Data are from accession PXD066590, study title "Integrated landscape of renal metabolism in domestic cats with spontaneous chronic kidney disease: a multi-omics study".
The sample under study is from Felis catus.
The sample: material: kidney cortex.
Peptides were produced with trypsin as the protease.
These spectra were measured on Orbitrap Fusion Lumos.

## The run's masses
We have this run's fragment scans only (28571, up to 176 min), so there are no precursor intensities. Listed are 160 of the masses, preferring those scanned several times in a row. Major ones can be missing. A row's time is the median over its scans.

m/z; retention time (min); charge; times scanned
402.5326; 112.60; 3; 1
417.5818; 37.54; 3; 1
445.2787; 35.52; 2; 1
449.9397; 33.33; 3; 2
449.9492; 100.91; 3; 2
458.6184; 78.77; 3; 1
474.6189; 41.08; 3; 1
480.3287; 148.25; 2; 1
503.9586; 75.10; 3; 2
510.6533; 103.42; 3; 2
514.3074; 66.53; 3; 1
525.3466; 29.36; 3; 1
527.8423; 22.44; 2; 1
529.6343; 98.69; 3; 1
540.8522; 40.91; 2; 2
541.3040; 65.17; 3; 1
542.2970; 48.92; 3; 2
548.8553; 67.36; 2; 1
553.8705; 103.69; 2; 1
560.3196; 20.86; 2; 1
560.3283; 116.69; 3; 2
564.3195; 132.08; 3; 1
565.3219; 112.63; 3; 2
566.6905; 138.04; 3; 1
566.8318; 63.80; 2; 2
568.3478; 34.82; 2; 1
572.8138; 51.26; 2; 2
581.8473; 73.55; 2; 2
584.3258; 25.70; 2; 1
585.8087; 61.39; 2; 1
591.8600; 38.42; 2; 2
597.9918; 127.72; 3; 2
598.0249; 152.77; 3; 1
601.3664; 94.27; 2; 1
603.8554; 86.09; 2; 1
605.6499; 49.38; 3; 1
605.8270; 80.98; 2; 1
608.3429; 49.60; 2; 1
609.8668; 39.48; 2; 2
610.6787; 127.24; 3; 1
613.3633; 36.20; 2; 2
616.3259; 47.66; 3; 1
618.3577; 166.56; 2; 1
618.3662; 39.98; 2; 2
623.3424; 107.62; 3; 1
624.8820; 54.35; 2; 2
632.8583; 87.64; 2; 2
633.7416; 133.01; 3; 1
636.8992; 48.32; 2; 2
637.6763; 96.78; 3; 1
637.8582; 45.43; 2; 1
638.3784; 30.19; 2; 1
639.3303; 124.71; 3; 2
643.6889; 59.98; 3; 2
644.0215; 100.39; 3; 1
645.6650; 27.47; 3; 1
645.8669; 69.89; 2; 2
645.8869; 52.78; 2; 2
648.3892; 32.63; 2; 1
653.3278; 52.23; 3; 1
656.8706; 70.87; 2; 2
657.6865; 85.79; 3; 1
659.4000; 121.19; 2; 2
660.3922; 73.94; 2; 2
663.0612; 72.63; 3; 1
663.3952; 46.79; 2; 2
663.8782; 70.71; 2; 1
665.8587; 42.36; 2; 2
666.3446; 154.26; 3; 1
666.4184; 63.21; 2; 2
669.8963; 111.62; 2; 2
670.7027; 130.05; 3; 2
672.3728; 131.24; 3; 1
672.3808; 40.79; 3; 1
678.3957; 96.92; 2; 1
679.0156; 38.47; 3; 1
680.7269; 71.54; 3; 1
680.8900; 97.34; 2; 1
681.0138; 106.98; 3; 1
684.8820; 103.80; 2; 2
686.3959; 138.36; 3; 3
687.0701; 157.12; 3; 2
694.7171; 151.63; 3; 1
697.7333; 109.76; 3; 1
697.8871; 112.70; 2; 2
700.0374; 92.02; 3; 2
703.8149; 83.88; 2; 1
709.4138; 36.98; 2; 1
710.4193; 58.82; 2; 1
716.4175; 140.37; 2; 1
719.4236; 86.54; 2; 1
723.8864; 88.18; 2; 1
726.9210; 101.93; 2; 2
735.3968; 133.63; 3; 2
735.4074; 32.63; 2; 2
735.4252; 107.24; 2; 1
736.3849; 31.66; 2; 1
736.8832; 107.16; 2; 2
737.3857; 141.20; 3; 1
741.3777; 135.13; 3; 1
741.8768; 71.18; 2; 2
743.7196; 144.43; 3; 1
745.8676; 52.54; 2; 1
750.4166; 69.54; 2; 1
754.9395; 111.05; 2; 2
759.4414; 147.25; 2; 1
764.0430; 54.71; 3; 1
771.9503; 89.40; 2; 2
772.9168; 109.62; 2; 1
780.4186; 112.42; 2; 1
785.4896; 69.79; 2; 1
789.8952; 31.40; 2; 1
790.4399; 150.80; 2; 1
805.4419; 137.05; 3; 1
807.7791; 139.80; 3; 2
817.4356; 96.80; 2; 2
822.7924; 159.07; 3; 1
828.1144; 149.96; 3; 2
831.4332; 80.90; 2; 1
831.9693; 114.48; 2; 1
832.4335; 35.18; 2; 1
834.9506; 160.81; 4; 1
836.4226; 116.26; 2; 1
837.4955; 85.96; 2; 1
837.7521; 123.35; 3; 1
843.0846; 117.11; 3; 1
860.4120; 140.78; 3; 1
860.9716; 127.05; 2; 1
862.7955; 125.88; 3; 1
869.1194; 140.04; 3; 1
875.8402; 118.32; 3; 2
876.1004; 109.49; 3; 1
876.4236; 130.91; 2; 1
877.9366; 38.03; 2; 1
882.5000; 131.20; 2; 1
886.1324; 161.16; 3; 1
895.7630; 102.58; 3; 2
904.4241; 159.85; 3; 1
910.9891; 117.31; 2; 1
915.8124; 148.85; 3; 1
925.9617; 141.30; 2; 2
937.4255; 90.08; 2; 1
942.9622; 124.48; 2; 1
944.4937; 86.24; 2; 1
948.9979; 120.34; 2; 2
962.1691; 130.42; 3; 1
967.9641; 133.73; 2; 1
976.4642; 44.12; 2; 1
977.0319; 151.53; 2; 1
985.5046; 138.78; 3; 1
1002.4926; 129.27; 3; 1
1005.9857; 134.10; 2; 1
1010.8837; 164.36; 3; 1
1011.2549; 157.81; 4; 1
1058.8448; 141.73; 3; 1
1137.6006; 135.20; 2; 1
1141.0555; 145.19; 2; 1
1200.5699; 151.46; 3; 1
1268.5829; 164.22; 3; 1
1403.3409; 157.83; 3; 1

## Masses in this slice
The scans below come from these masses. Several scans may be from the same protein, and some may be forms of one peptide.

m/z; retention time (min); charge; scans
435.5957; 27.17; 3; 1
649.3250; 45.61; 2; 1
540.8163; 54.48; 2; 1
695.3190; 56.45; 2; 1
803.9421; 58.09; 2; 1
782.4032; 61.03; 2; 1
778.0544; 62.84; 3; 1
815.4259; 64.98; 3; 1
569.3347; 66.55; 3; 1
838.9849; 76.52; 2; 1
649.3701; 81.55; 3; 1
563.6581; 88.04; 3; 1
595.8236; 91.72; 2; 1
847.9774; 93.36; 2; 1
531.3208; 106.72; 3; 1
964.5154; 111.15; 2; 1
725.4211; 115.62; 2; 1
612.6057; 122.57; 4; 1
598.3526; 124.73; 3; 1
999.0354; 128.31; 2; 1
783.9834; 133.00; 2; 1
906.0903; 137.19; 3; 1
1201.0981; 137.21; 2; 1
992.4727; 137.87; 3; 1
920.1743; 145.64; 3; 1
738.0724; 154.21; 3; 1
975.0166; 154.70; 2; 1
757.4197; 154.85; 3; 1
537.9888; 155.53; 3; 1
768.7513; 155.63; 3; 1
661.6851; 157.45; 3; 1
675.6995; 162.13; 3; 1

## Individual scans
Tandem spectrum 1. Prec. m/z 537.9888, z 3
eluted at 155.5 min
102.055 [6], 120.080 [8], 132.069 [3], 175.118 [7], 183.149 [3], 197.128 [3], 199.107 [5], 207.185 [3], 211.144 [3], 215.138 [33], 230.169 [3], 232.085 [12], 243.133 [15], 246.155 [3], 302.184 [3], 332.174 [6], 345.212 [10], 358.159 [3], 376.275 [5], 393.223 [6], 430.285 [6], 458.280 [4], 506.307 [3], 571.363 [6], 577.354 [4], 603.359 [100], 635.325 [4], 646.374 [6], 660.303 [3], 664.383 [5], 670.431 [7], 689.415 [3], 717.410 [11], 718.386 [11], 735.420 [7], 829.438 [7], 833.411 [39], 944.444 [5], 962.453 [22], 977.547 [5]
Interpretation: (+229.16)-DILVLPLDLTDR, probability 90%
Protein: Dehydrogenase/reductase 7 (DHRS7, A0ABI7ZD10)
Fragment matches: y1 (175.118), cleaved tag (230.169), a2 (430.285), b2 (458.280), b3 (571.363), b4 (670.431), y7 (829.438)

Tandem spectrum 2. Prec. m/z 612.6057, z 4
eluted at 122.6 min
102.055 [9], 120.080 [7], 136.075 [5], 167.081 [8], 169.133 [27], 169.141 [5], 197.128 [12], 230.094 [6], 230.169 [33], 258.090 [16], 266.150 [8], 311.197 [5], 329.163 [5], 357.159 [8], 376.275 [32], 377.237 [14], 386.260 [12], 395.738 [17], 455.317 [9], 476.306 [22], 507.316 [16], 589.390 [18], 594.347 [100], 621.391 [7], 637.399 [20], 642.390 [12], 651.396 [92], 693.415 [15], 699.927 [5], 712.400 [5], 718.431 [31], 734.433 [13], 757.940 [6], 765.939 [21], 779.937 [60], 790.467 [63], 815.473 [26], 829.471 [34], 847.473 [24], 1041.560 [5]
Interpretation: (+229.16)-FVIEEPK(+229.16)PC(+57.02)VPVSMK(+229.16), probability 99%
Protein: Ankyrin 3 (ANK3, A0ABI7YVL6)
Fragment matches: immonium E (102.055), immonium F (120.080), internal VP-CO (169.133), internal VP (197.128), internal PC(+57.02)-CO (230.094), cleaved tag (230.169), internal PC(+57.02) (258.090), internal PC(+57.02)V (357.159), y1 (376.275), b1 (377.237), y5^2+ (395.738), internal PK(+229.16) (455.317), b2 (476.306), y2 (507.316), b3 (589.390), y3 (594.347), b7-H2O^2+ (642.390), b7^2+ (651.396), y4 (693.415), b8^2+ (699.927), internal PK(+229.16)PC(+57.02) (712.400), b4 (718.431), b9^2+ (779.937), y5 (790.467), b10^2+ (829.471), b5 (847.473)

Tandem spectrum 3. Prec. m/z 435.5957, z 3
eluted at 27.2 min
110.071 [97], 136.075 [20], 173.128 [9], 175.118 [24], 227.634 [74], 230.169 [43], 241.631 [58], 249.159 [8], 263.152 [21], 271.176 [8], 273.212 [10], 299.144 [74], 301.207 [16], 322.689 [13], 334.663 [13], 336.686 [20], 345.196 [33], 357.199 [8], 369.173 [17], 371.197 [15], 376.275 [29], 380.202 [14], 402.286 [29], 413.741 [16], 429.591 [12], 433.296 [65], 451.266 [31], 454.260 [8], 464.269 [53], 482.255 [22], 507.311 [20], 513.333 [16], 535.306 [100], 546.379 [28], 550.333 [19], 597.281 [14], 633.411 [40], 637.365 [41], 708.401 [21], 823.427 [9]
Interpretation: (+229.16)-AYAHSLGK(+229.16), probability 99%
Protein: Perilipin (PLIN3, A0ABI8AS21)
Fragment matches: immonium H (110.071), immonium Y (136.075), cleaved tag (230.169), a1 (273.212), b1 (301.207), b4^2+ (336.686), b5-H2O^2+ (371.197), y1 (376.275), b5^2+ (380.202), prec-H2O^3+ (429.591), y2 (433.296), b2 (464.269), a3 (507.311), b3 (535.306), y3 (546.379), y4 (633.411)

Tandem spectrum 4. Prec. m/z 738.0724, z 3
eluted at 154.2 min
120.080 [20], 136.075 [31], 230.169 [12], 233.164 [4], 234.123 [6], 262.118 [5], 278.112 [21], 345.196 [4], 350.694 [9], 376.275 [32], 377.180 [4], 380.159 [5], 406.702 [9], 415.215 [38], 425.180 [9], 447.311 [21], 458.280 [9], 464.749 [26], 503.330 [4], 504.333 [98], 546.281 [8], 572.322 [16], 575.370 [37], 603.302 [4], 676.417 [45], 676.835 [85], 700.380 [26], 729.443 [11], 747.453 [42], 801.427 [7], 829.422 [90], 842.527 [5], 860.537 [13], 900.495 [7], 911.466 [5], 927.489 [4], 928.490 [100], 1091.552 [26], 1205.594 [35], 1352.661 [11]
Interpretation: (+229.16)-DINQEVYNFLATAGAK(+229.16), probability 99%
Protein: Aconitate hydratase, mitochondrial (ACO2, A0ABI8ADN6)
Fragment matches: immonium F (120.080), immonium Y (136.075), cleaved tag (230.169), internal NF-CO (234.123), internal NF (262.118), internal YN (278.112), b1 (345.196), y1 (376.275), internal VYN (377.180), internal YNF (425.180), y2 (447.311), b2 (458.280), y3 (504.333), b3 (572.322), y4 (575.370), y5 (676.417), b4 (700.380), y6-H2O (729.443), y6 (747.453), a5 (801.427), b5 (829.422), y7-H2O (842.527), y7 (860.537), a6 (900.495), b6-NH3 (911.466), b6 (928.490), b7 (1091.552), b8 (1205.594), b9 (1352.661)

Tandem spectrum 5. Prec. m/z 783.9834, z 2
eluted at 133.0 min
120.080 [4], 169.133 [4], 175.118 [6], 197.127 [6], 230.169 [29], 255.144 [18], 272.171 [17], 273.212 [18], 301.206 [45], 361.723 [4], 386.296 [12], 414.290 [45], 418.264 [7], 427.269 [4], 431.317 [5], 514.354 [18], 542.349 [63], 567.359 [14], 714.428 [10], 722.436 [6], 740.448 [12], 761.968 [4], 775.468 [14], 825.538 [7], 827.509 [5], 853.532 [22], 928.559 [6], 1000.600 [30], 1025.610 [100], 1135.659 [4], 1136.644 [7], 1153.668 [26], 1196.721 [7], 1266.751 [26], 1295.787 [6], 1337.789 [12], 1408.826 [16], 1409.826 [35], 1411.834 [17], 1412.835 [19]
Interpretation: (+229.16)-ALQPTIFPVVPR, probability 99%
Protein: Long-chain-fatty-acid--CoA ligase (ACSL1, A0ABI7X0L3)
Fragment matches: immonium F (120.080), internal PV-CO (169.133), y1 (175.118), internal PV (197.127), cleaved tag (230.169), y2-NH3 (255.144), y2 (272.171), a1 (273.212), b1 (301.206), a2 (386.296), b2 (414.290), a3 (514.354), b3 (542.349), y5 (567.359), y6 (714.428), b5-H2O (722.436), b5 (740.448), prec-NH3^2+ (775.468), a6 (825.538), y7 (827.509), b6 (853.532), y8 (928.559), b7 (1000.600), y9 (1025.610), y10-H2O (1135.659), y10-NH3 (1136.644), y10 (1153.668), b9 (1196.721), y11 (1266.751), b10 (1295.787)

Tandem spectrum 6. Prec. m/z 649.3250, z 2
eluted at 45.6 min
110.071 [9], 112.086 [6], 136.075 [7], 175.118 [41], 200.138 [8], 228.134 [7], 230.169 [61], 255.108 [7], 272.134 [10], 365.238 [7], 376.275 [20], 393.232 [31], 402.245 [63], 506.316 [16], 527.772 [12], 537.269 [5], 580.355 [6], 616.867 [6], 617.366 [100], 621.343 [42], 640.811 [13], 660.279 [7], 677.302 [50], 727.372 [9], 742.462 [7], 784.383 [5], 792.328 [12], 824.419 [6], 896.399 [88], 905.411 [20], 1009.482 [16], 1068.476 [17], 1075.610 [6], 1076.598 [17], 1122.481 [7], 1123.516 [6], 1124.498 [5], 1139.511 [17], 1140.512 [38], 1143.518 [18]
Interpretation: (+229.16)-YIDC(+57.02)DLNR, probability 99%
Protein: Aspartoacylase (ASPA, A0ABI7ZW34)
Fragment matches: immonium R-NH3 (112.086), immonium Y (136.075), y1 (175.118), internal LN-CO (200.138), internal LN (228.134), cleaved tag (230.169), y2-NH3 (272.134), a1 (365.238), b1 (393.232), y3 (402.245), b2 (506.316), b3 (621.343), prec-NH3^2+ (640.811), y5-NH3 (660.279), y5 (677.302), y6 (792.328), b5 (896.399), y7 (905.411), b6 (1009.482), b7 (1123.516)

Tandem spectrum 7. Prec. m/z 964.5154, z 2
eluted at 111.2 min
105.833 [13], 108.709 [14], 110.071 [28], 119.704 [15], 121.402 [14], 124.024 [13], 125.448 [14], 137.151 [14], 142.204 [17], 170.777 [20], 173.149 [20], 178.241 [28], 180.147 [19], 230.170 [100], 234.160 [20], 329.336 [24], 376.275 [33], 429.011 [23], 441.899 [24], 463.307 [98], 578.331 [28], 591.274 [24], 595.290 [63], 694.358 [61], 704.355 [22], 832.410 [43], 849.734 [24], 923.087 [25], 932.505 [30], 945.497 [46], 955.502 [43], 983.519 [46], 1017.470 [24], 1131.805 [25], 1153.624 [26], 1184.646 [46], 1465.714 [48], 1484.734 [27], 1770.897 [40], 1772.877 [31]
Interpretation: (+229.16)-GSGC(+57.02)LAGIYLEDSK(+229.16), probability 99%
Protein: Plectin (PYGM, A0ABI7VWS5)
Fragment matches: cleaved tag (230.170), y1 (376.275), y2 (463.307), y3 (578.331), b4 (591.274), b5 (704.355), b7 (832.410), b8 (945.497), prec-H2O^2+ (955.502), y6 (983.519), y8 (1153.624), b12 (1465.714)

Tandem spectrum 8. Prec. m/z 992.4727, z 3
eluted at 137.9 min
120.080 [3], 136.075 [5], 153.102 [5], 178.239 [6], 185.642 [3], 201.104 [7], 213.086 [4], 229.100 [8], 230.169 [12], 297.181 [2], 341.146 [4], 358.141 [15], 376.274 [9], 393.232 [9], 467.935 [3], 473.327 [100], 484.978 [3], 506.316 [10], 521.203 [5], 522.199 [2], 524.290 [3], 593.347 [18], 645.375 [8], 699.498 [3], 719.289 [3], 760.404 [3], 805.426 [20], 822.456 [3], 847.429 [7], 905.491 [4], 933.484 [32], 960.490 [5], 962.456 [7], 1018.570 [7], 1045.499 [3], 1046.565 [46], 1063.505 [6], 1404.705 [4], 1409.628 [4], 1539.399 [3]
Interpretation: (+229.16)-YISPDQLPMEYGGTMTDSDGDPK(+229.16), probability 99%
Protein: SEC14 like lipid binding 2 (SEC14L2, A0ABI7YGJ0)
Fragment matches: immonium Y (136.075), internal PM-CO (201.104), internal PD (213.086), internal PM (229.100), cleaved tag (230.169), internal PDQ (341.146), internal PME (358.141), y1 (376.274), b1 (393.232), y2 (473.327), b2 (506.316), internal PMEY (521.203), b3 (593.347), y4 (645.375), y5 (760.404), b5 (805.426), y6 (847.429), a6 (905.491), b6 (933.484), y7 (962.456), a7 (1018.570), y8-H2O (1045.499), b7 (1046.565), y8 (1063.505), y12 (1409.628)

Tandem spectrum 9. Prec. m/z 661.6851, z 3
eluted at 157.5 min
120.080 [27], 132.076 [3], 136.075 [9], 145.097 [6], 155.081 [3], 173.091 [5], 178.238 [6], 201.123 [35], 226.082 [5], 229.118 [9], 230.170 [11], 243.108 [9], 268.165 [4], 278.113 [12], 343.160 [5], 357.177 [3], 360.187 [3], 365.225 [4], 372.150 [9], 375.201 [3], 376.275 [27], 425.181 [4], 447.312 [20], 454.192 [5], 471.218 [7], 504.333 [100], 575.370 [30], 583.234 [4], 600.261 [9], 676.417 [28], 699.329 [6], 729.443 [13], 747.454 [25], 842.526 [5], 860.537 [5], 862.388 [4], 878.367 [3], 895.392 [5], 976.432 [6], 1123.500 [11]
Compared with scan 4, the neutral mass is about 229.16 Da lighter. Recurring here: that scan's y1, y2, y3, y4, y5, y6 and y7. Moved by the same mass: that scan's b2 to 229.118, b3 to 343.160, b4 to 471.218, b5 to 600.261, b6 to 699.329.
Interpretation: DINQEVYNFLATAGAK(+229.16), probability 99%
Protein: Aconitate hydratase, mitochondrial (ACO2, A0ABI8ADN6)
Fragment matches: immonium F (120.080), immonium Y (136.075), internal AT-CO (145.097), internal AT-H2O (155.081), internal AT (173.091), a2 (201.123), b2 (229.118), cleaved tag (230.170), internal NQ (243.108), internal YN (278.113), b3 (343.160), internal QEV (357.177), y6-H2O^2+ (365.225), internal NQE (372.150), internal NFL (375.201), y1 (376.275), internal YNF (425.181), y2 (447.312), b4-NH3 (454.192), b4 (471.218), y3 (504.333), y4 (575.370), b5-NH3 (583.234), b5 (600.261), y5 (676.417), b6 (699.329), y6-H2O (729.443), y6 (747.454), y7-H2O (842.526), y7 (860.537), b7 (862.388), b8 (976.432), b9 (1123.500)

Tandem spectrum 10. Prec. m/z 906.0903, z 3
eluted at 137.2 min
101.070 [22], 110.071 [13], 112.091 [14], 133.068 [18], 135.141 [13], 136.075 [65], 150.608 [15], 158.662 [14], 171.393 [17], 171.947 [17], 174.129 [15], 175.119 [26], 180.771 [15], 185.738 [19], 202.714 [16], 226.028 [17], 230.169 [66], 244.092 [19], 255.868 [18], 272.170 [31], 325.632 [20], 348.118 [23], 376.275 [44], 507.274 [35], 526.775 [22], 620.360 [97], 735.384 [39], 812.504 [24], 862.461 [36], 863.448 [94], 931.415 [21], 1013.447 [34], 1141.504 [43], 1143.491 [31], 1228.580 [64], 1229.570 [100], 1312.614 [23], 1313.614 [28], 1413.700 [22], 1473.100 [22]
Interpretation: (+229.16)-NYIN(+0.98)QYSDIAVQMMM(+15.99)HMQPR, probability 25%; else (+229.16)-NYIN(+0.98)QYSDIAVQMMMHM(+15.99)QPR, probability 20%; else (+229.16)-NYIN(+0.98)QYSDIAVQMM(+15.99)MHMQPR, probability 20%; else (+229.16)-NYIN(+0.98)QYSDIAVQM(+15.99)MMHMQPR, probability 15%; else something else, probability 20%
The fragments leave the site open.
Protein: Prosaposin (PSAP, A0ABI7YHN0)
Fragment matches for the leading candidate: immonium Q (101.070), immonium H (110.071), immonium Y (136.075), y1 (175.119), cleaved tag (230.169), y2 (272.170), b2 (507.274), b3 (620.360), b4 (735.384), b5 (863.448), y8-CH4SO (1013.447), y9-CH4SO (1141.504), b8 (1228.580)

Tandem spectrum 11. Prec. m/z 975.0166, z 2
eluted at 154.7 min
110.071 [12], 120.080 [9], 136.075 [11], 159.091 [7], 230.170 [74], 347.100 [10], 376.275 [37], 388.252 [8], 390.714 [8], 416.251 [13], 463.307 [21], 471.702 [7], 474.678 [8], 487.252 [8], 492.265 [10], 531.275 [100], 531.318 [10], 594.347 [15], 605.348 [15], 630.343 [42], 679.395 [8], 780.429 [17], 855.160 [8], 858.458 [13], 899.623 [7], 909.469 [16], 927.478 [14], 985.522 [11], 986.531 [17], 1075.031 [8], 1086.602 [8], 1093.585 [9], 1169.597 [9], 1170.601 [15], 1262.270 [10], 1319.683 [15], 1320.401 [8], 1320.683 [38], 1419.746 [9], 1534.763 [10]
Interpretation: (+229.16)-WDVPEAIEWMSK(+229.16), probability 99%
Protein: L-fuconate dehydratase (ENOSF1, A0ABI7WES6)
Fragment matches: immonium W (159.091), cleaved tag (230.170), y1 (376.275), a1 (388.252), b1 (416.251), y2 (463.307), b2 (531.275), y3 (594.347), b3 (630.343), y4 (780.429), y5 (909.469), b6 (927.478), y7 (1093.585), b8 (1169.597), y9 (1319.683)

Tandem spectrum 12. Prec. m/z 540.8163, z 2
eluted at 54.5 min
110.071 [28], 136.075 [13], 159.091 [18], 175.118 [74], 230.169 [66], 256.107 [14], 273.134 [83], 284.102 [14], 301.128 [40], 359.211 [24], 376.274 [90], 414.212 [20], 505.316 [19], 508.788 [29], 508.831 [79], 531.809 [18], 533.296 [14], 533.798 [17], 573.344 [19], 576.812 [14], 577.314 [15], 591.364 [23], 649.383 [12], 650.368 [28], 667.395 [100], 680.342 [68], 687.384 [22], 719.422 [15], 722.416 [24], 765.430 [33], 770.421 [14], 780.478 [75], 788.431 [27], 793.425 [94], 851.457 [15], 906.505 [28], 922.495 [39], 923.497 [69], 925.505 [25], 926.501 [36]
Interpretation: (+229.16)-ETYGLLR, probability 90%
Protein: Plectin (PYGM, A0ABI7VWS5)
Fragment matches: immonium Y (136.075), y1 (175.118), cleaved tag (230.169), b1 (359.211), prec-H2O^2+ (531.809), b4 (680.342), y6 (722.416), a5 (765.430), b5 (793.425), b6 (906.505)

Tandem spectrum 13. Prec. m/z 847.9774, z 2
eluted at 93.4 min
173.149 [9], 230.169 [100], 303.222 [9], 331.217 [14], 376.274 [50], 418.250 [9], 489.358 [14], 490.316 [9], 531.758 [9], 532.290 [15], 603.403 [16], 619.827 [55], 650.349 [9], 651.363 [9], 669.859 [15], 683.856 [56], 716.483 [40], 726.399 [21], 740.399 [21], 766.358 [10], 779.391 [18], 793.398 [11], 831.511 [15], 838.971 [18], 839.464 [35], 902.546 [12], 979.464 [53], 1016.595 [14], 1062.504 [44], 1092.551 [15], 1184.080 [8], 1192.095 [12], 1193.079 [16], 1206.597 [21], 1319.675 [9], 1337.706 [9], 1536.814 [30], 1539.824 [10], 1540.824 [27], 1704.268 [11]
Interpretation: (+229.16)-TSNFNADINLK(+229.16), probability 99%
Protein: Complement component C9 (C9, A0ABI8A5A3)
Fragment matches: cleaved tag (230.169), a1 (303.222), b1 (331.217), y1 (376.274), b2 (418.250), y2 (489.358), b3 (532.290), y3 (603.403), y4 (716.483), b5 (793.398), y5 (831.511), prec-H2O^2+ (838.971), prec-NH3^2+ (839.464), y6 (902.546), b7 (979.464), y7 (1016.595), b8 (1092.551), b9 (1206.597), b10 (1319.675)

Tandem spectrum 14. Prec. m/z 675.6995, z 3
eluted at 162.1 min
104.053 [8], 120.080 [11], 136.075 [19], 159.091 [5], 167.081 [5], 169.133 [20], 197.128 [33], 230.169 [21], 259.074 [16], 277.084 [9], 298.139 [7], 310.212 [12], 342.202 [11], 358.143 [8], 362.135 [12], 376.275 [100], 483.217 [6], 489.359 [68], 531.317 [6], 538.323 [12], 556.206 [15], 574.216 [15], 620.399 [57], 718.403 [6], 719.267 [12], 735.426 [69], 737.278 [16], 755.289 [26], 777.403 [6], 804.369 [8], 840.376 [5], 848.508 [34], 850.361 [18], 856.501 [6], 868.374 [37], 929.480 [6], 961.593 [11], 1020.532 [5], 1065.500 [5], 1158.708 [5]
Interpretation: EM(+15.99)VDTYLPVILDMIK(+229.16), probability 99%
Protein: Prosaposin (PSAP, A0ABI7YHN0)
Fragment matches: immonium M (104.053), immonium Y (136.075), internal PV-CO (169.133), internal PV (197.128), cleaved tag (230.169), b2-H2O (259.074), b2 (277.084), internal LPV (310.212), internal ILD (342.202), b3-H2O (358.143), internal M(+15.99)VD (362.135), y1 (376.275), y2 (489.359), internal PVILD (538.323), b5-H2O (574.216), y3 (620.399), y4-NH3 (718.403), y4 (735.426), b6-H2O (737.278), b6 (755.289), a7 (840.376), y5 (848.508), b7-H2O (850.361), b7 (868.374), y6 (961.593)

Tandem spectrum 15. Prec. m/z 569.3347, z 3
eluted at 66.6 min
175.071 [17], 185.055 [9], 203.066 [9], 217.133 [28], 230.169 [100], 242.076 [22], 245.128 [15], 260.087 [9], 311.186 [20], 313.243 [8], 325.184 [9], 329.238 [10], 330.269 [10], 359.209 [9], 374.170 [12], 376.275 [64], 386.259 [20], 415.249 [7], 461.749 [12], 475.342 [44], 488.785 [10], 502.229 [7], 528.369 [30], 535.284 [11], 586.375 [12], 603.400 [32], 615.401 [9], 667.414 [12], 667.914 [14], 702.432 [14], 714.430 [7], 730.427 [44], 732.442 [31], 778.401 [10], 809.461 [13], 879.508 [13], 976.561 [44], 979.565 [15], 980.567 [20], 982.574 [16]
Interpretation: DSGLK(+229.16)PFEQVK(+229.16), probability 99%
Protein: Long-chain-fatty-acid--CoA ligase (ACSL1, A0ABI7X0L3)
Fragment matches: a2 (175.071), b2-H2O (185.055), b2 (203.066), internal PF-CO (217.133), cleaved tag (230.169), b3-H2O (242.076), internal PF (245.128), b3 (260.087), internal PFE (374.170), y1 (376.275), y2 (475.342), y6^2+ (488.785), internal PFEQ (502.229), internal GLK(+229.16) (528.369), y3-NH3 (586.375), y3 (603.400), internal SGLK(+229.16) (615.401), y7^2+ (667.414), y7^2+ iso1 (667.914), a5 (702.432), y4-H2O (714.430), b5 (730.427), y4 (732.442), y5 (879.508), y6 (976.561)

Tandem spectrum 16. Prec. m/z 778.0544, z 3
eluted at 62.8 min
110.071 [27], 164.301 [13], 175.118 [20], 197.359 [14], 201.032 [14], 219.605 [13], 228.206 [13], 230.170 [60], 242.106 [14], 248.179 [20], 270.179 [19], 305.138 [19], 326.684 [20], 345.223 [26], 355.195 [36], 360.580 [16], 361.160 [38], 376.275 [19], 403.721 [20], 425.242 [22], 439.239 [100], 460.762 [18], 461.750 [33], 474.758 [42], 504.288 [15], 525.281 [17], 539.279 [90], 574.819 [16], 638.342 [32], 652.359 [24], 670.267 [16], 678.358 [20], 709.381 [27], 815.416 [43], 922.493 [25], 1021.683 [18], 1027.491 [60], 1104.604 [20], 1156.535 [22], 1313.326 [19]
Interpretation: (+229.16)-VAHDGPAAEVEPDHAFDGLR, probability 99%
Protein: Plectin (PYGM, A0ABI7VWS5)
Fragment matches: immonium H (110.071), y1 (175.118), cleaved tag (230.170), b4^2+ (326.684), y3 (345.223), b5^2+ (355.195), b6^2+ (403.721), b7^2+ (439.239), b8^2+ (474.758), b9^2+ (539.279), b4 (652.359), y6 (678.358), b5 (709.381), y7 (815.416), y9 (1027.491), y10 (1156.535)

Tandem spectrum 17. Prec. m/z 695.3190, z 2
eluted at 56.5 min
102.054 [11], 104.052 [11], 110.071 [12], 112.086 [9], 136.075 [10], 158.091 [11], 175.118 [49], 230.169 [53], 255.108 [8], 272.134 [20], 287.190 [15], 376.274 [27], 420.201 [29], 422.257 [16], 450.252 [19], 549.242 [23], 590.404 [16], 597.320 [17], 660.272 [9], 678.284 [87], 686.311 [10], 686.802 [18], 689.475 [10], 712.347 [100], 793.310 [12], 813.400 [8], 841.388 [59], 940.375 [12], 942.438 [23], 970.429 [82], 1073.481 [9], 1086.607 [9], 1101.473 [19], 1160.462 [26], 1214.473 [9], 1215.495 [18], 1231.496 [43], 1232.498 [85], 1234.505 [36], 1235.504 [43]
Interpretation: (+229.16)-GYFDEEMNR, probability 99%
Protein: Plectin (PYGM, A0ABI7VWS5)
Fragment matches: immonium E (102.054), immonium M (104.052), immonium R-NH3 (112.086), immonium Y (136.075), y1-NH3 (158.091), y1 (175.118), cleaved tag (230.169), y2-NH3 (272.134), b1 (287.190), y3 (420.201), a2 (422.257), b2 (450.252), y4 (549.242), b3 (597.320), y5-H2O (660.272), y5 (678.284), prec-H2O^2+ (686.311), prec-NH3^2+ (686.802), b4 (712.347), y6 (793.310), b5 (841.388), y7 (940.375), a6 (942.438), b6 (970.429), a7 (1073.481), b7 (1101.473)

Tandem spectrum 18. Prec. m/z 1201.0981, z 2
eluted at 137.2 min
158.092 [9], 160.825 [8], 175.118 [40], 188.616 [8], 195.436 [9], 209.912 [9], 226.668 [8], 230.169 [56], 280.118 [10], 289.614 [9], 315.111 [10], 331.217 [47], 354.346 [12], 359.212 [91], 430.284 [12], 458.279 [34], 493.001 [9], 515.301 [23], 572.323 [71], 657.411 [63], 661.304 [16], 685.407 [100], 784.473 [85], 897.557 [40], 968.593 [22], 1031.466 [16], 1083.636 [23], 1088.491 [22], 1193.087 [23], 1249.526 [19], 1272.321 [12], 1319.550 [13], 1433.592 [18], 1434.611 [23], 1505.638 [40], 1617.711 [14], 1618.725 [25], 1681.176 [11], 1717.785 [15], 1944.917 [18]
Interpretation: (+229.16)-EVGGIVLANAC(+57.02)GPC(+57.02)IGQWDR, probability 99%
Protein: Aconitate hydratase, mitochondrial (ACO2, A0ABI8ADN6)
Fragment matches: y1-NH3 (158.092), y1 (175.118), cleaved tag (230.169), internal C(+57.02)GP (315.111), a1 (331.217), b1 (359.212), a2 (430.284), b2 (458.279), b3 (515.301), b4 (572.323), a5 (657.411), y5 (661.304), b5 (685.407), b6 (784.473), b7 (897.557), b8 (968.593), y8 (1031.466), y9 (1088.491), y11 (1319.550), y12 (1433.592), y14 (1617.711), y14 iso1 (1618.725)

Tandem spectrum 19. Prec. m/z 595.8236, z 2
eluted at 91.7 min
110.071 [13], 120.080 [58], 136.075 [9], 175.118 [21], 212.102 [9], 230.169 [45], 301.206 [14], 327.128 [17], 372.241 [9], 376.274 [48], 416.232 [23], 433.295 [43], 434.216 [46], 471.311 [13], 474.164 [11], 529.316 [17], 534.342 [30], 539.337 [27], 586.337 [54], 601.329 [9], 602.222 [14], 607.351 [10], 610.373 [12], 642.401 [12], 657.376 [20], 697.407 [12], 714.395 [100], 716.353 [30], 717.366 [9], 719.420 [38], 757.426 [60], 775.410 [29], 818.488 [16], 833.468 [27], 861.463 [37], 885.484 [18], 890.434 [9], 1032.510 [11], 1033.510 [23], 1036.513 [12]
Interpretation: (+229.16)-ADILDQMR, probability 99%
Protein: Aspartoacylase (ASPA, A0ABI7ZW34)
Fragment matches: y1 (175.118), cleaved tag (230.169), b1 (301.206), b2 (416.232), y3 (434.216), b3 (529.316), b4 (642.401), b5 (757.426), y6 (775.410), b6 (885.484), y7 (890.434)

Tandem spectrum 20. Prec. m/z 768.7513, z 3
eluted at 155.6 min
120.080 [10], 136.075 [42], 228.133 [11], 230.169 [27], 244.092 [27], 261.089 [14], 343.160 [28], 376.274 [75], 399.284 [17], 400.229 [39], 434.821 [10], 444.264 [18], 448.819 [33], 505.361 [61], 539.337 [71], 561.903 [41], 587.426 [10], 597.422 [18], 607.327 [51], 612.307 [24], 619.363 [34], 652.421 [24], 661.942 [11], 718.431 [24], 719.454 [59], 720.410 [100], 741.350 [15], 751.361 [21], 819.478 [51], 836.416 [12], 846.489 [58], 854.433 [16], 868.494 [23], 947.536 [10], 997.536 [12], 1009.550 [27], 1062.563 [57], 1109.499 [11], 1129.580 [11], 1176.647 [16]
Interpretation: (+229.16)-FLEVQYLTGGLIEPDAPGR, probability 90%
Protein: Plectin (PYGM, A0ABI7VWS5)
Fragment matches: immonium F (120.080), immonium Y (136.075), internal GGL (228.133), cleaved tag (230.169), y4 (400.229), y6 (612.307), b3 (619.363), b4 (718.431), y7 (741.350), y8-H2O (836.416), b5 (846.489), y8 (854.433), b6 (1009.550)
Another precursor seems to contribute: (+229.16)-DVYIVQDLMETDLYK(+229.16) (3+, m/z 768.41): y1 (376.274), b2 (444.264), y2 (539.337), b3 (607.327), y3 (652.421), b4 (720.410), b5 (819.478), y5 (868.494), b6 (947.536), y6 (997.536), b7 (1062.563)

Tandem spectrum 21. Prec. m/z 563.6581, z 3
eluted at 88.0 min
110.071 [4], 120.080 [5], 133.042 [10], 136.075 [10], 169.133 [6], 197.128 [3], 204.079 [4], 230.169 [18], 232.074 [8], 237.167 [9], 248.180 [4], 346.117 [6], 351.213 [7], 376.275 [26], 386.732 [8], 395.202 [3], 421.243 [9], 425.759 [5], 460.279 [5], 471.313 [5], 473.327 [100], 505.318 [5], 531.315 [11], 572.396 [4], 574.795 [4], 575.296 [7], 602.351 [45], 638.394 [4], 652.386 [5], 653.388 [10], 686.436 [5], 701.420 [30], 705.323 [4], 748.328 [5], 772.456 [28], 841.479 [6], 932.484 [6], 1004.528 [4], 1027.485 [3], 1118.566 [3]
Interpretation: (+229.16)-MVAAVAC(+57.02)ANVPK(+229.16), probability 99%
Protein: methylcrotonoyl-CoA carboxylase (MCCC2, A0ABI8ABF5)
Fragment matches: immonium C(cam) (133.042), internal VP-CO (169.133), internal VP (197.128), internal AC(+57.02)-CO (204.079), cleaved tag (230.169), internal AC(+57.02) (232.074), y2^2+ (237.167), internal C(+57.02)AN (346.117), y1 (376.275), b2 (460.279), y2 (473.327), b3 (531.315), y3 (572.396), b4 (602.351), y4 (686.436), b5 (701.420), b6 (772.456), b7 (932.484)

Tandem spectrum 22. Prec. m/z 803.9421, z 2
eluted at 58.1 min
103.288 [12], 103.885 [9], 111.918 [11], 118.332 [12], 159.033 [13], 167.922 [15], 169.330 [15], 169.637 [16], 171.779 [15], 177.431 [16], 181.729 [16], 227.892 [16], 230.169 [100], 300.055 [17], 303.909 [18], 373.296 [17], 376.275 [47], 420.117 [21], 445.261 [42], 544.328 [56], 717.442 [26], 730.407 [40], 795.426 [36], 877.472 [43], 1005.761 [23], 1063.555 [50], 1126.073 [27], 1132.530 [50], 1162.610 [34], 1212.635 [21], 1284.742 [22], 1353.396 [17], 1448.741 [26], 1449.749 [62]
Interpretation: (+229.16)-GSAVWC(+57.02)QNVK(+229.16), probability 99%
Protein: Prosaposin (PSAP, A0ABI7YHN0)
Fragment matches: cleaved tag (230.169), y1 (376.275), b3 (445.261), b4 (544.328), y4 (717.442), b5 (730.407), prec-NH3^2+ (795.426), y5 (877.472), y6 (1063.555), b8 (1132.530), y7 (1162.610)

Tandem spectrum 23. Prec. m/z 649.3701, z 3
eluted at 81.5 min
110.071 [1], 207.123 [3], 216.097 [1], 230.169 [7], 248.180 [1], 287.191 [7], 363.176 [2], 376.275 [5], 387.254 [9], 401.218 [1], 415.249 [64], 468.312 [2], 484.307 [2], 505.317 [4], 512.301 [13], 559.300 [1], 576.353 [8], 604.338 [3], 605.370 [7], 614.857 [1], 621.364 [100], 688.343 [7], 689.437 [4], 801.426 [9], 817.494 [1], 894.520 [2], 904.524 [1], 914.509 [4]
Interpretation: (+229.16)-SNQELLQSQLAEK(+229.16), probability 99%
Protein: General vesicular transport factor p115 (USO1, A0ABI7X9N0)
Fragment matches: internal QS (216.097), cleaved tag (230.169), y1 (376.275), y2 (505.317), b3 (559.300), y3 (576.353), y9-NH3^2+ (621.364), b4 (688.343), y4 (689.437), b5 (801.426), y5 (817.494), y6 (904.524), b6 (914.509)

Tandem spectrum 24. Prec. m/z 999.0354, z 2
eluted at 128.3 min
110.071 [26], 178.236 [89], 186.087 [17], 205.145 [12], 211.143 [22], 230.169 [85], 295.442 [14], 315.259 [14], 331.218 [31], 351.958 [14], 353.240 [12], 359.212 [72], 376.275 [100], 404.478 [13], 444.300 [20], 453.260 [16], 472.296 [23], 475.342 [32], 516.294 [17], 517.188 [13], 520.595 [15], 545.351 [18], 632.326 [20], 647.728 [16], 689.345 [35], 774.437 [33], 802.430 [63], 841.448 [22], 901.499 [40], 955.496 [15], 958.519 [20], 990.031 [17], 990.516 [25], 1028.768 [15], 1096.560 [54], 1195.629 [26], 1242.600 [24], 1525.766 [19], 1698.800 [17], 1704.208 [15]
Interpretation: (+229.16)-EIC(+57.02)GLVGFC(+57.02)EQVK(+229.16), probability 99%
Protein: Prosaposin (PSAP, A0ABI7YHN0)
Fragment matches: cleaved tag (230.169), a1 (331.218), b1 (359.212), y1 (376.275), a2 (444.300), b2 (472.296), y2 (475.342), b3 (632.326), b4 (689.345), a5 (774.437), b5 (802.430), b6 (901.499), b7 (958.519), prec-H2O^2+ (990.031), prec-NH3^2+ (990.516), y7 (1096.560), y8 (1195.629), y11 (1525.766)

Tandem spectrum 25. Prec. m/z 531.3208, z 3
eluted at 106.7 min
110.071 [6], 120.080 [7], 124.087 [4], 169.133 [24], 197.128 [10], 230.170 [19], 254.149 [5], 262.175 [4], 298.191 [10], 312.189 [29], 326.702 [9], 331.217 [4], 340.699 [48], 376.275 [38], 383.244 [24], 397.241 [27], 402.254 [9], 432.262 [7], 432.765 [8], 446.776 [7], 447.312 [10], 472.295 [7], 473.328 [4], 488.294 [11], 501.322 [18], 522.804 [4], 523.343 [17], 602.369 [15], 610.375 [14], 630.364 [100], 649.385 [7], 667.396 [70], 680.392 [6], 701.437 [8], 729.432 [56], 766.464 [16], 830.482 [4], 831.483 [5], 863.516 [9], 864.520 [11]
Interpretation: (+229.16)-TAVEVPVGSFK(+229.16), probability 99%
Protein: Plectin (PYGM, A0ABI7VWS5)
Fragment matches: immonium F (120.080), internal VP-CO (169.133), internal VP (197.128), cleaved tag (230.170), internal PVG (254.149), y2^2+ (262.175), b1 (331.217), y1 (376.275), b2 (402.254), y6^2+ (432.262), a3 (473.328), b3 (501.322), y2 (523.343), a4 (602.369), y3 (610.375), b4 (630.364), y4-H2O (649.385), y4 (667.396), a5 (701.437), b5 (729.432), y5 (766.464), y6 (863.516)

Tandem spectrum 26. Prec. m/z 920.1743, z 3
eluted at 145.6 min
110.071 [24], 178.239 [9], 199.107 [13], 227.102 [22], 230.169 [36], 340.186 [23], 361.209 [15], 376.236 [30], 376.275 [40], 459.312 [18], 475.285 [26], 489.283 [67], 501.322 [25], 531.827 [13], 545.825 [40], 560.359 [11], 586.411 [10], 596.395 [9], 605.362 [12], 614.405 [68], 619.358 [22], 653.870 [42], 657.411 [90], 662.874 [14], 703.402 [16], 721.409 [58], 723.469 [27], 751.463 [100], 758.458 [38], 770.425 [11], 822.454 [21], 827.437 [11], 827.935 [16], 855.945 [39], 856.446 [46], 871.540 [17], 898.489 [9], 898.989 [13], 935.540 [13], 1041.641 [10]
Interpretation: (+229.16)-GITLHPELFSVDN(+0.98)GLLTPTM(+15.99)K(+229.16), probability 85%; else something else, probability 15%
Protein: Long-chain-fatty-acid--CoA ligase (ACSL1, A0ABI7X0L3)
Fragment matches: immonium H (110.071), internal TP (199.107), internal PE (227.102), cleaved tag (230.169), internal PEL (340.186), y4^2+ (361.209), b5^2+ (376.236), y1 (376.275), y2-CH4SO (459.312), b7^2+ (489.283), b3 (501.322), b8^2+ (545.825), y3-CH4SO (560.359), a4 (586.411), b4-H2O (596.395), b4 (614.405), b9^2+ (619.358), b10-H2O^2+ (653.870), y4-CH4SO (657.411), b10^2+ (662.874), y4-H2O (703.402), y4 (721.409), a5 (723.469), b5 (751.463), y5-CH4SO (758.458), y5 (822.454), b13^2+ (827.437), b13^2+ iso1 (827.935), b14^2+ (855.945), b14^2+ iso1 (856.446), y6-CH4SO (871.540), y6 (935.540), y8-CH4SO (1041.641)

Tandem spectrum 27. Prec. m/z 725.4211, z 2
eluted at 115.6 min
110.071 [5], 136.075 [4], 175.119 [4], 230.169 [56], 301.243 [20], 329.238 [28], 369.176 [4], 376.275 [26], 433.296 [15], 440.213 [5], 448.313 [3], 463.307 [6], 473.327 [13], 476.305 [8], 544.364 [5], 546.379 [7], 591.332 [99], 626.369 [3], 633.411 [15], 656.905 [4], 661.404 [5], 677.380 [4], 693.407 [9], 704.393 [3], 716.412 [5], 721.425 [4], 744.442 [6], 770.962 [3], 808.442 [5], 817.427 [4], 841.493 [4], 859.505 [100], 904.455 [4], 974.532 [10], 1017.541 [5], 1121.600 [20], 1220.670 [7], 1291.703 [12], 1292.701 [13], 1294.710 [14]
Interpretation: (+229.16)-VFDPESLGK(+229.16), probability 99%
Protein: Aspartoacylase (ASPA, A0ABI7ZW34)
Fragment matches: cleaved tag (230.169), a1 (301.243), b1 (329.238), y1 (376.275), y2 (433.296), a2 (448.313), b2 (476.305), y3 (546.379), b3 (591.332), y4 (633.411), prec-H2O^2+ (716.412), y5-H2O (744.442), b5 (817.427), y6-H2O (841.493), y6 (859.505), b6 (904.455), y7 (974.532), b7 (1017.541), y8 (1121.600)

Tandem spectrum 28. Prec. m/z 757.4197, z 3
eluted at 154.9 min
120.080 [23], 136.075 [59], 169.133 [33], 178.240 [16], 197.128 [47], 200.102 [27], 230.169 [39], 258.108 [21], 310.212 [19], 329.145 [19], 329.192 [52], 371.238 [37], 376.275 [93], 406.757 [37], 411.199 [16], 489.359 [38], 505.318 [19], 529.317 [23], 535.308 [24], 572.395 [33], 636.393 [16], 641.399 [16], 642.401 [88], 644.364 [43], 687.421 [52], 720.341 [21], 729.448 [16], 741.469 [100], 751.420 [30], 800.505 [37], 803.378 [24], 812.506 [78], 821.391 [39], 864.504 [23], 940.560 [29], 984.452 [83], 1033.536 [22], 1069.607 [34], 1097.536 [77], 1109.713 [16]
Interpretation: (+229.16)-EM(+15.99)VDTYLPVILDM(+15.99)IK(+229.16), probability 99%
Protein: Prosaposin (PSAP, A0ABI7YHN0)
Fragment matches: immonium Y (136.075), cleaved tag (230.169), internal LPV (310.212), y1 (376.275), y2 (489.359), y3-CH4SO (572.395), y3 (636.393), y4-CH4SO (687.421), b4 (720.341), y4 (751.420), y5-CH4SO (800.505), b5-H2O (803.378), b5 (821.391), y5 (864.504), b6 (984.452), b7-CH4SO (1033.536), b7 (1097.536), y8-CH4SO (1109.713)

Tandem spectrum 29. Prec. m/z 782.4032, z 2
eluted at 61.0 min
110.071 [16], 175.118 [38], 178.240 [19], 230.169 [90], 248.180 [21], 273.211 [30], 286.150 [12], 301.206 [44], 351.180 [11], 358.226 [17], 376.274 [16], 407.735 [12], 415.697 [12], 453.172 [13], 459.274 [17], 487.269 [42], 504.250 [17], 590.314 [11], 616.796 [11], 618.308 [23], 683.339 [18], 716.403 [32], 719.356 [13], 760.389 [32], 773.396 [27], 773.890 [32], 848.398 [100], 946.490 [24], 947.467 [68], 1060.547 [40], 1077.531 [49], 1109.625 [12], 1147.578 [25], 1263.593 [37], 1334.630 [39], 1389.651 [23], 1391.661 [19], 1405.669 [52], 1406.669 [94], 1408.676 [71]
Interpretation: (+229.16)-AGEMTEVLSNQR, probability 99%
Protein: SEC14 like lipid binding 2 (SEC14L2, A0ABI7YGJ0)
Fragment matches: y1 (175.118), cleaved tag (230.169), a1 (273.211), y2-NH3 (286.150), b1 (301.206), b2 (358.226), a3 (459.274), b3 (487.269), y4 (504.250), a4 (590.314), b4 (618.308), y6 (716.403), b5 (719.356), prec-H2O^2+ (773.396), prec-NH3^2+ (773.890), b6 (848.398), y8 (946.490), b7 (947.467), b8 (1060.547), y9 (1077.531), b9 (1147.578), y11 (1263.593)

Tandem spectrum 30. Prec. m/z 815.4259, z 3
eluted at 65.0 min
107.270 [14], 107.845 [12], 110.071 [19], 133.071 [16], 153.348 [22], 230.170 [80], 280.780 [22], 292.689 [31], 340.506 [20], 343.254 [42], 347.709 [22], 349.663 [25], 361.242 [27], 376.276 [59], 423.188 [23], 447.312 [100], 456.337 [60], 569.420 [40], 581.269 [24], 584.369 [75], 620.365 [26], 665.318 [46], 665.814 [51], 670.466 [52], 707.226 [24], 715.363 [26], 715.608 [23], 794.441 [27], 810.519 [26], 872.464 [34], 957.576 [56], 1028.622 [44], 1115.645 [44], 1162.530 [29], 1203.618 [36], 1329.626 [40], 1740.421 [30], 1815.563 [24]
Interpretation: (+229.16)-LIITSAEASPAEC(+57.02)C(+57.02)QHAK(+229.16), probability 99%
Protein: GTPase activating protein and VPS9 domains 1 (GAPVD1, A0ABI7ZY76)
Fragment matches: immonium H (110.071), cleaved tag (230.170), y3^2+ (292.689), b1 (343.254), y1 (376.276), y2 (447.312), b2 (456.337), b3 (569.420), y7^2+ (581.269), y3 (584.369), y9^2+ (665.318), y9^2+ iso1 (665.814), b4 (670.466), b6-H2O (810.519), y5 (872.464), b7 (957.576), b8 (1028.622), b9 (1115.645), y9 (1329.626)

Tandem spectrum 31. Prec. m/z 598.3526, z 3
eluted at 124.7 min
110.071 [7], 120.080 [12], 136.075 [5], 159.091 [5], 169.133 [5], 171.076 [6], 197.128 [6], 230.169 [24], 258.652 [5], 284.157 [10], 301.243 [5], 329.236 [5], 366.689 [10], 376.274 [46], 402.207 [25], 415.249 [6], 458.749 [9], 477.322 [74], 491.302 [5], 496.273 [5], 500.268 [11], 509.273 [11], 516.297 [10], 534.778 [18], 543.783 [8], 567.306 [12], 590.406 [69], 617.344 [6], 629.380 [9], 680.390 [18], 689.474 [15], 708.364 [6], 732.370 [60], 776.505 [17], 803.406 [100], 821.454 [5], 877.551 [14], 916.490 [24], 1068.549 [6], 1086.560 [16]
Interpretation: (+229.16)-NATTDALTSVLTK(+229.16), probability 99%
Protein: Ankyrin 3 (ANK3, A0ABI7YVL6)
Fragment matches: cleaved tag (230.169), y1 (376.274), b2 (415.249), y2 (477.322), b3 (516.297), y3 (590.406), b4 (617.344), y4 (689.474), b5 (732.370), y5 (776.505), b6 (803.406), y6 (877.551), b7 (916.490), b9-H2O (1086.560)

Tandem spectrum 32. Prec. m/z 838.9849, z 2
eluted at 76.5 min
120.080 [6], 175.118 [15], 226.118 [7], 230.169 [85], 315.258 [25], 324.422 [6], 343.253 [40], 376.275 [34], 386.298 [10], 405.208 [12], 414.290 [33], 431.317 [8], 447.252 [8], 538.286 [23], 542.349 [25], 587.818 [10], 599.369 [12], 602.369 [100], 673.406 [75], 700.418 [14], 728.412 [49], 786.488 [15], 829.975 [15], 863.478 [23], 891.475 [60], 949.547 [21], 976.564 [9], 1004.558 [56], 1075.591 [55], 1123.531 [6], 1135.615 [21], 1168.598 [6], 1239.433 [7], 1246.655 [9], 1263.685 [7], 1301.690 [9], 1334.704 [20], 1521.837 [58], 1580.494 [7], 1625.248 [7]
Interpretation: (+229.16)-LAQGEYIAPEK(+229.16), probability 99%
Protein: Long-chain-fatty-acid--CoA ligase (ACSL1, A0ABI7X0L3)
Fragment matches: cleaved tag (230.169), a1 (315.258), b1 (343.253), y1 (376.275), a2 (386.298), b2 (414.290), b3 (542.349), b4 (599.369), y3 (602.369), y4 (673.406), a5 (700.418), b5 (728.412), y5 (786.488), prec-H2O^2+ (829.975), a6 (863.478), b6 (891.475), y6 (949.547), a7 (976.564), b7 (1004.558), b8 (1075.591), y8 (1135.615), y9-NH3 (1246.655), y9 (1263.685), b10 (1301.690), y10 (1334.704)

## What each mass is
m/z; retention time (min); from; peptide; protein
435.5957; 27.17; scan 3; (+229.16)-AYAHSLGK(+229.16); PLIN3
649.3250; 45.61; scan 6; (+229.16)-YIDC(+57.02)DLNR; ASPA
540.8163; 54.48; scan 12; (+229.16)-ETYGLLR; PYGM
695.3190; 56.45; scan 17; (+229.16)-GYFDEEMNR; PYGM
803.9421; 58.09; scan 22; (+229.16)-GSAVWC(+57.02)QNVK(+229.16); PSAP
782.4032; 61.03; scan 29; (+229.16)-AGEMTEVLSNQR; SEC14L2
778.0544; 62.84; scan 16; (+229.16)-VAHDGPAAEVEPDHAFDGLR; PYGM
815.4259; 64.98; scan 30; (+229.16)-LIITSAEASPAEC(+57.02)C(+57.02)QHAK(+229.16); GAPVD1
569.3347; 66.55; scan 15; DSGLK(+229.16)PFEQVK(+229.16); ACSL1
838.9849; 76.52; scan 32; (+229.16)-LAQGEYIAPEK(+229.16); ACSL1
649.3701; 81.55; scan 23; (+229.16)-SNQELLQSQLAEK(+229.16); USO1
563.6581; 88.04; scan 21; (+229.16)-MVAAVAC(+57.02)ANVPK(+229.16); MCCC2
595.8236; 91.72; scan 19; (+229.16)-ADILDQMR; ASPA
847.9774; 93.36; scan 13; (+229.16)-TSNFNADINLK(+229.16); Complement component C9 (A0ABI8A5A3)
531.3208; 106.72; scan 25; (+229.16)-TAVEVPVGSFK(+229.16); PYGM
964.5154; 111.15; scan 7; (+229.16)-GSGC(+57.02)LAGIYLEDSK(+229.16); PYGM
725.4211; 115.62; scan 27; (+229.16)-VFDPESLGK(+229.16); ASPA
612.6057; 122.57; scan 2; (+229.16)-FVIEEPK(+229.16)PC(+57.02)VPVSMK(+229.16); ANK3
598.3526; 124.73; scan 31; (+229.16)-NATTDALTSVLTK(+229.16); ANK3
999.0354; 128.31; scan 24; (+229.16)-EIC(+57.02)GLVGFC(+57.02)EQVK(+229.16); PSAP
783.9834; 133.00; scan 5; (+229.16)-ALQPTIFPVVPR; ACSL1
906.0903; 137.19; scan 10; (+229.16)-NYIN(+0.98)QYSDIAVQMMM(+15.99)HMQPR (site uncertain); PSAP
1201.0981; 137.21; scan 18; (+229.16)-EVGGIVLANAC(+57.02)GPC(+57.02)IGQWDR; ACO2
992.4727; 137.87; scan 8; (+229.16)-YISPDQLPMEYGGTMTDSDGDPK(+229.16); SEC14L2
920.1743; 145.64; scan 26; (+229.16)-GITLHPELFSVDN(+0.98)GLLTPTM(+15.99)K(+229.16); ACSL1
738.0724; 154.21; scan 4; (+229.16)-DINQEVYNFLATAGAK(+229.16); ACO2
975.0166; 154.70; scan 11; (+229.16)-WDVPEAIEWMSK(+229.16); ENOSF1
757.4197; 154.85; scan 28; (+229.16)-EM(+15.99)VDTYLPVILDM(+15.99)IK(+229.16); PSAP
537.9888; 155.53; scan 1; (+229.16)-DILVLPLDLTDR; DHRS7
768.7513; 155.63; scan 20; (+229.16)-FLEVQYLTGGLIEPDAPGR; PYGM
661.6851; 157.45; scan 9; DINQEVYNFLATAGAK(+229.16); ACO2
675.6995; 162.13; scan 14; EM(+15.99)VDTYLPVILDMIK(+229.16); PSAP

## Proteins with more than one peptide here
- Scans 2 and 31: 2 peptides of Ankyrin 3 (ANK3, A0ABI7YVL6). These scans cover residues 1543-1555 and 1812-1826 of its 1877 residues.
- Scans 4, 9 and 18: 2 peptides of Aconitate hydratase, mitochondrial (ACO2, A0ABI8ADN6). These scans cover residues 152-167 and 445-464 of its 788 residues.
- Scans 5, 15, 26 and 32: 4 peptides of Long-chain-fatty-acid--CoA ligase (ACSL1, A0ABI7X0L3). These scans cover residues 357-368, 562-572 and 644-675 of its 698 residues.
- Scans 6, 19 and 27: 3 peptides of Aspartoacylase (ASPA, A0ABI7ZW34). These scans cover residues 64-80 and 189-196 of its 313 residues.
- Scans 7, 12, 16, 17, 20 and 25: 6 peptides of Plectin (PYGM, A0ABI7VWS5). These scans cover residues 2672-2691, 2874-2882, 3278-3288, 3394-3407, 3702-3708 and 4428-4446 of its 4588 residues.
- Scans 8 and 29: 2 peptides of SEC14 like lipid binding 2 (SEC14L2, A0ABI7YGJ0). These scans cover residues 231-253 and 330-341 of its 403 residues.
- Scans 10, 14, 22, 24 and 28: 4 peptides of Prosaposin (PSAP, A0ABI7YHN0). These scans cover residues 75-84, 155-169 and 290-322 of its 571 residues.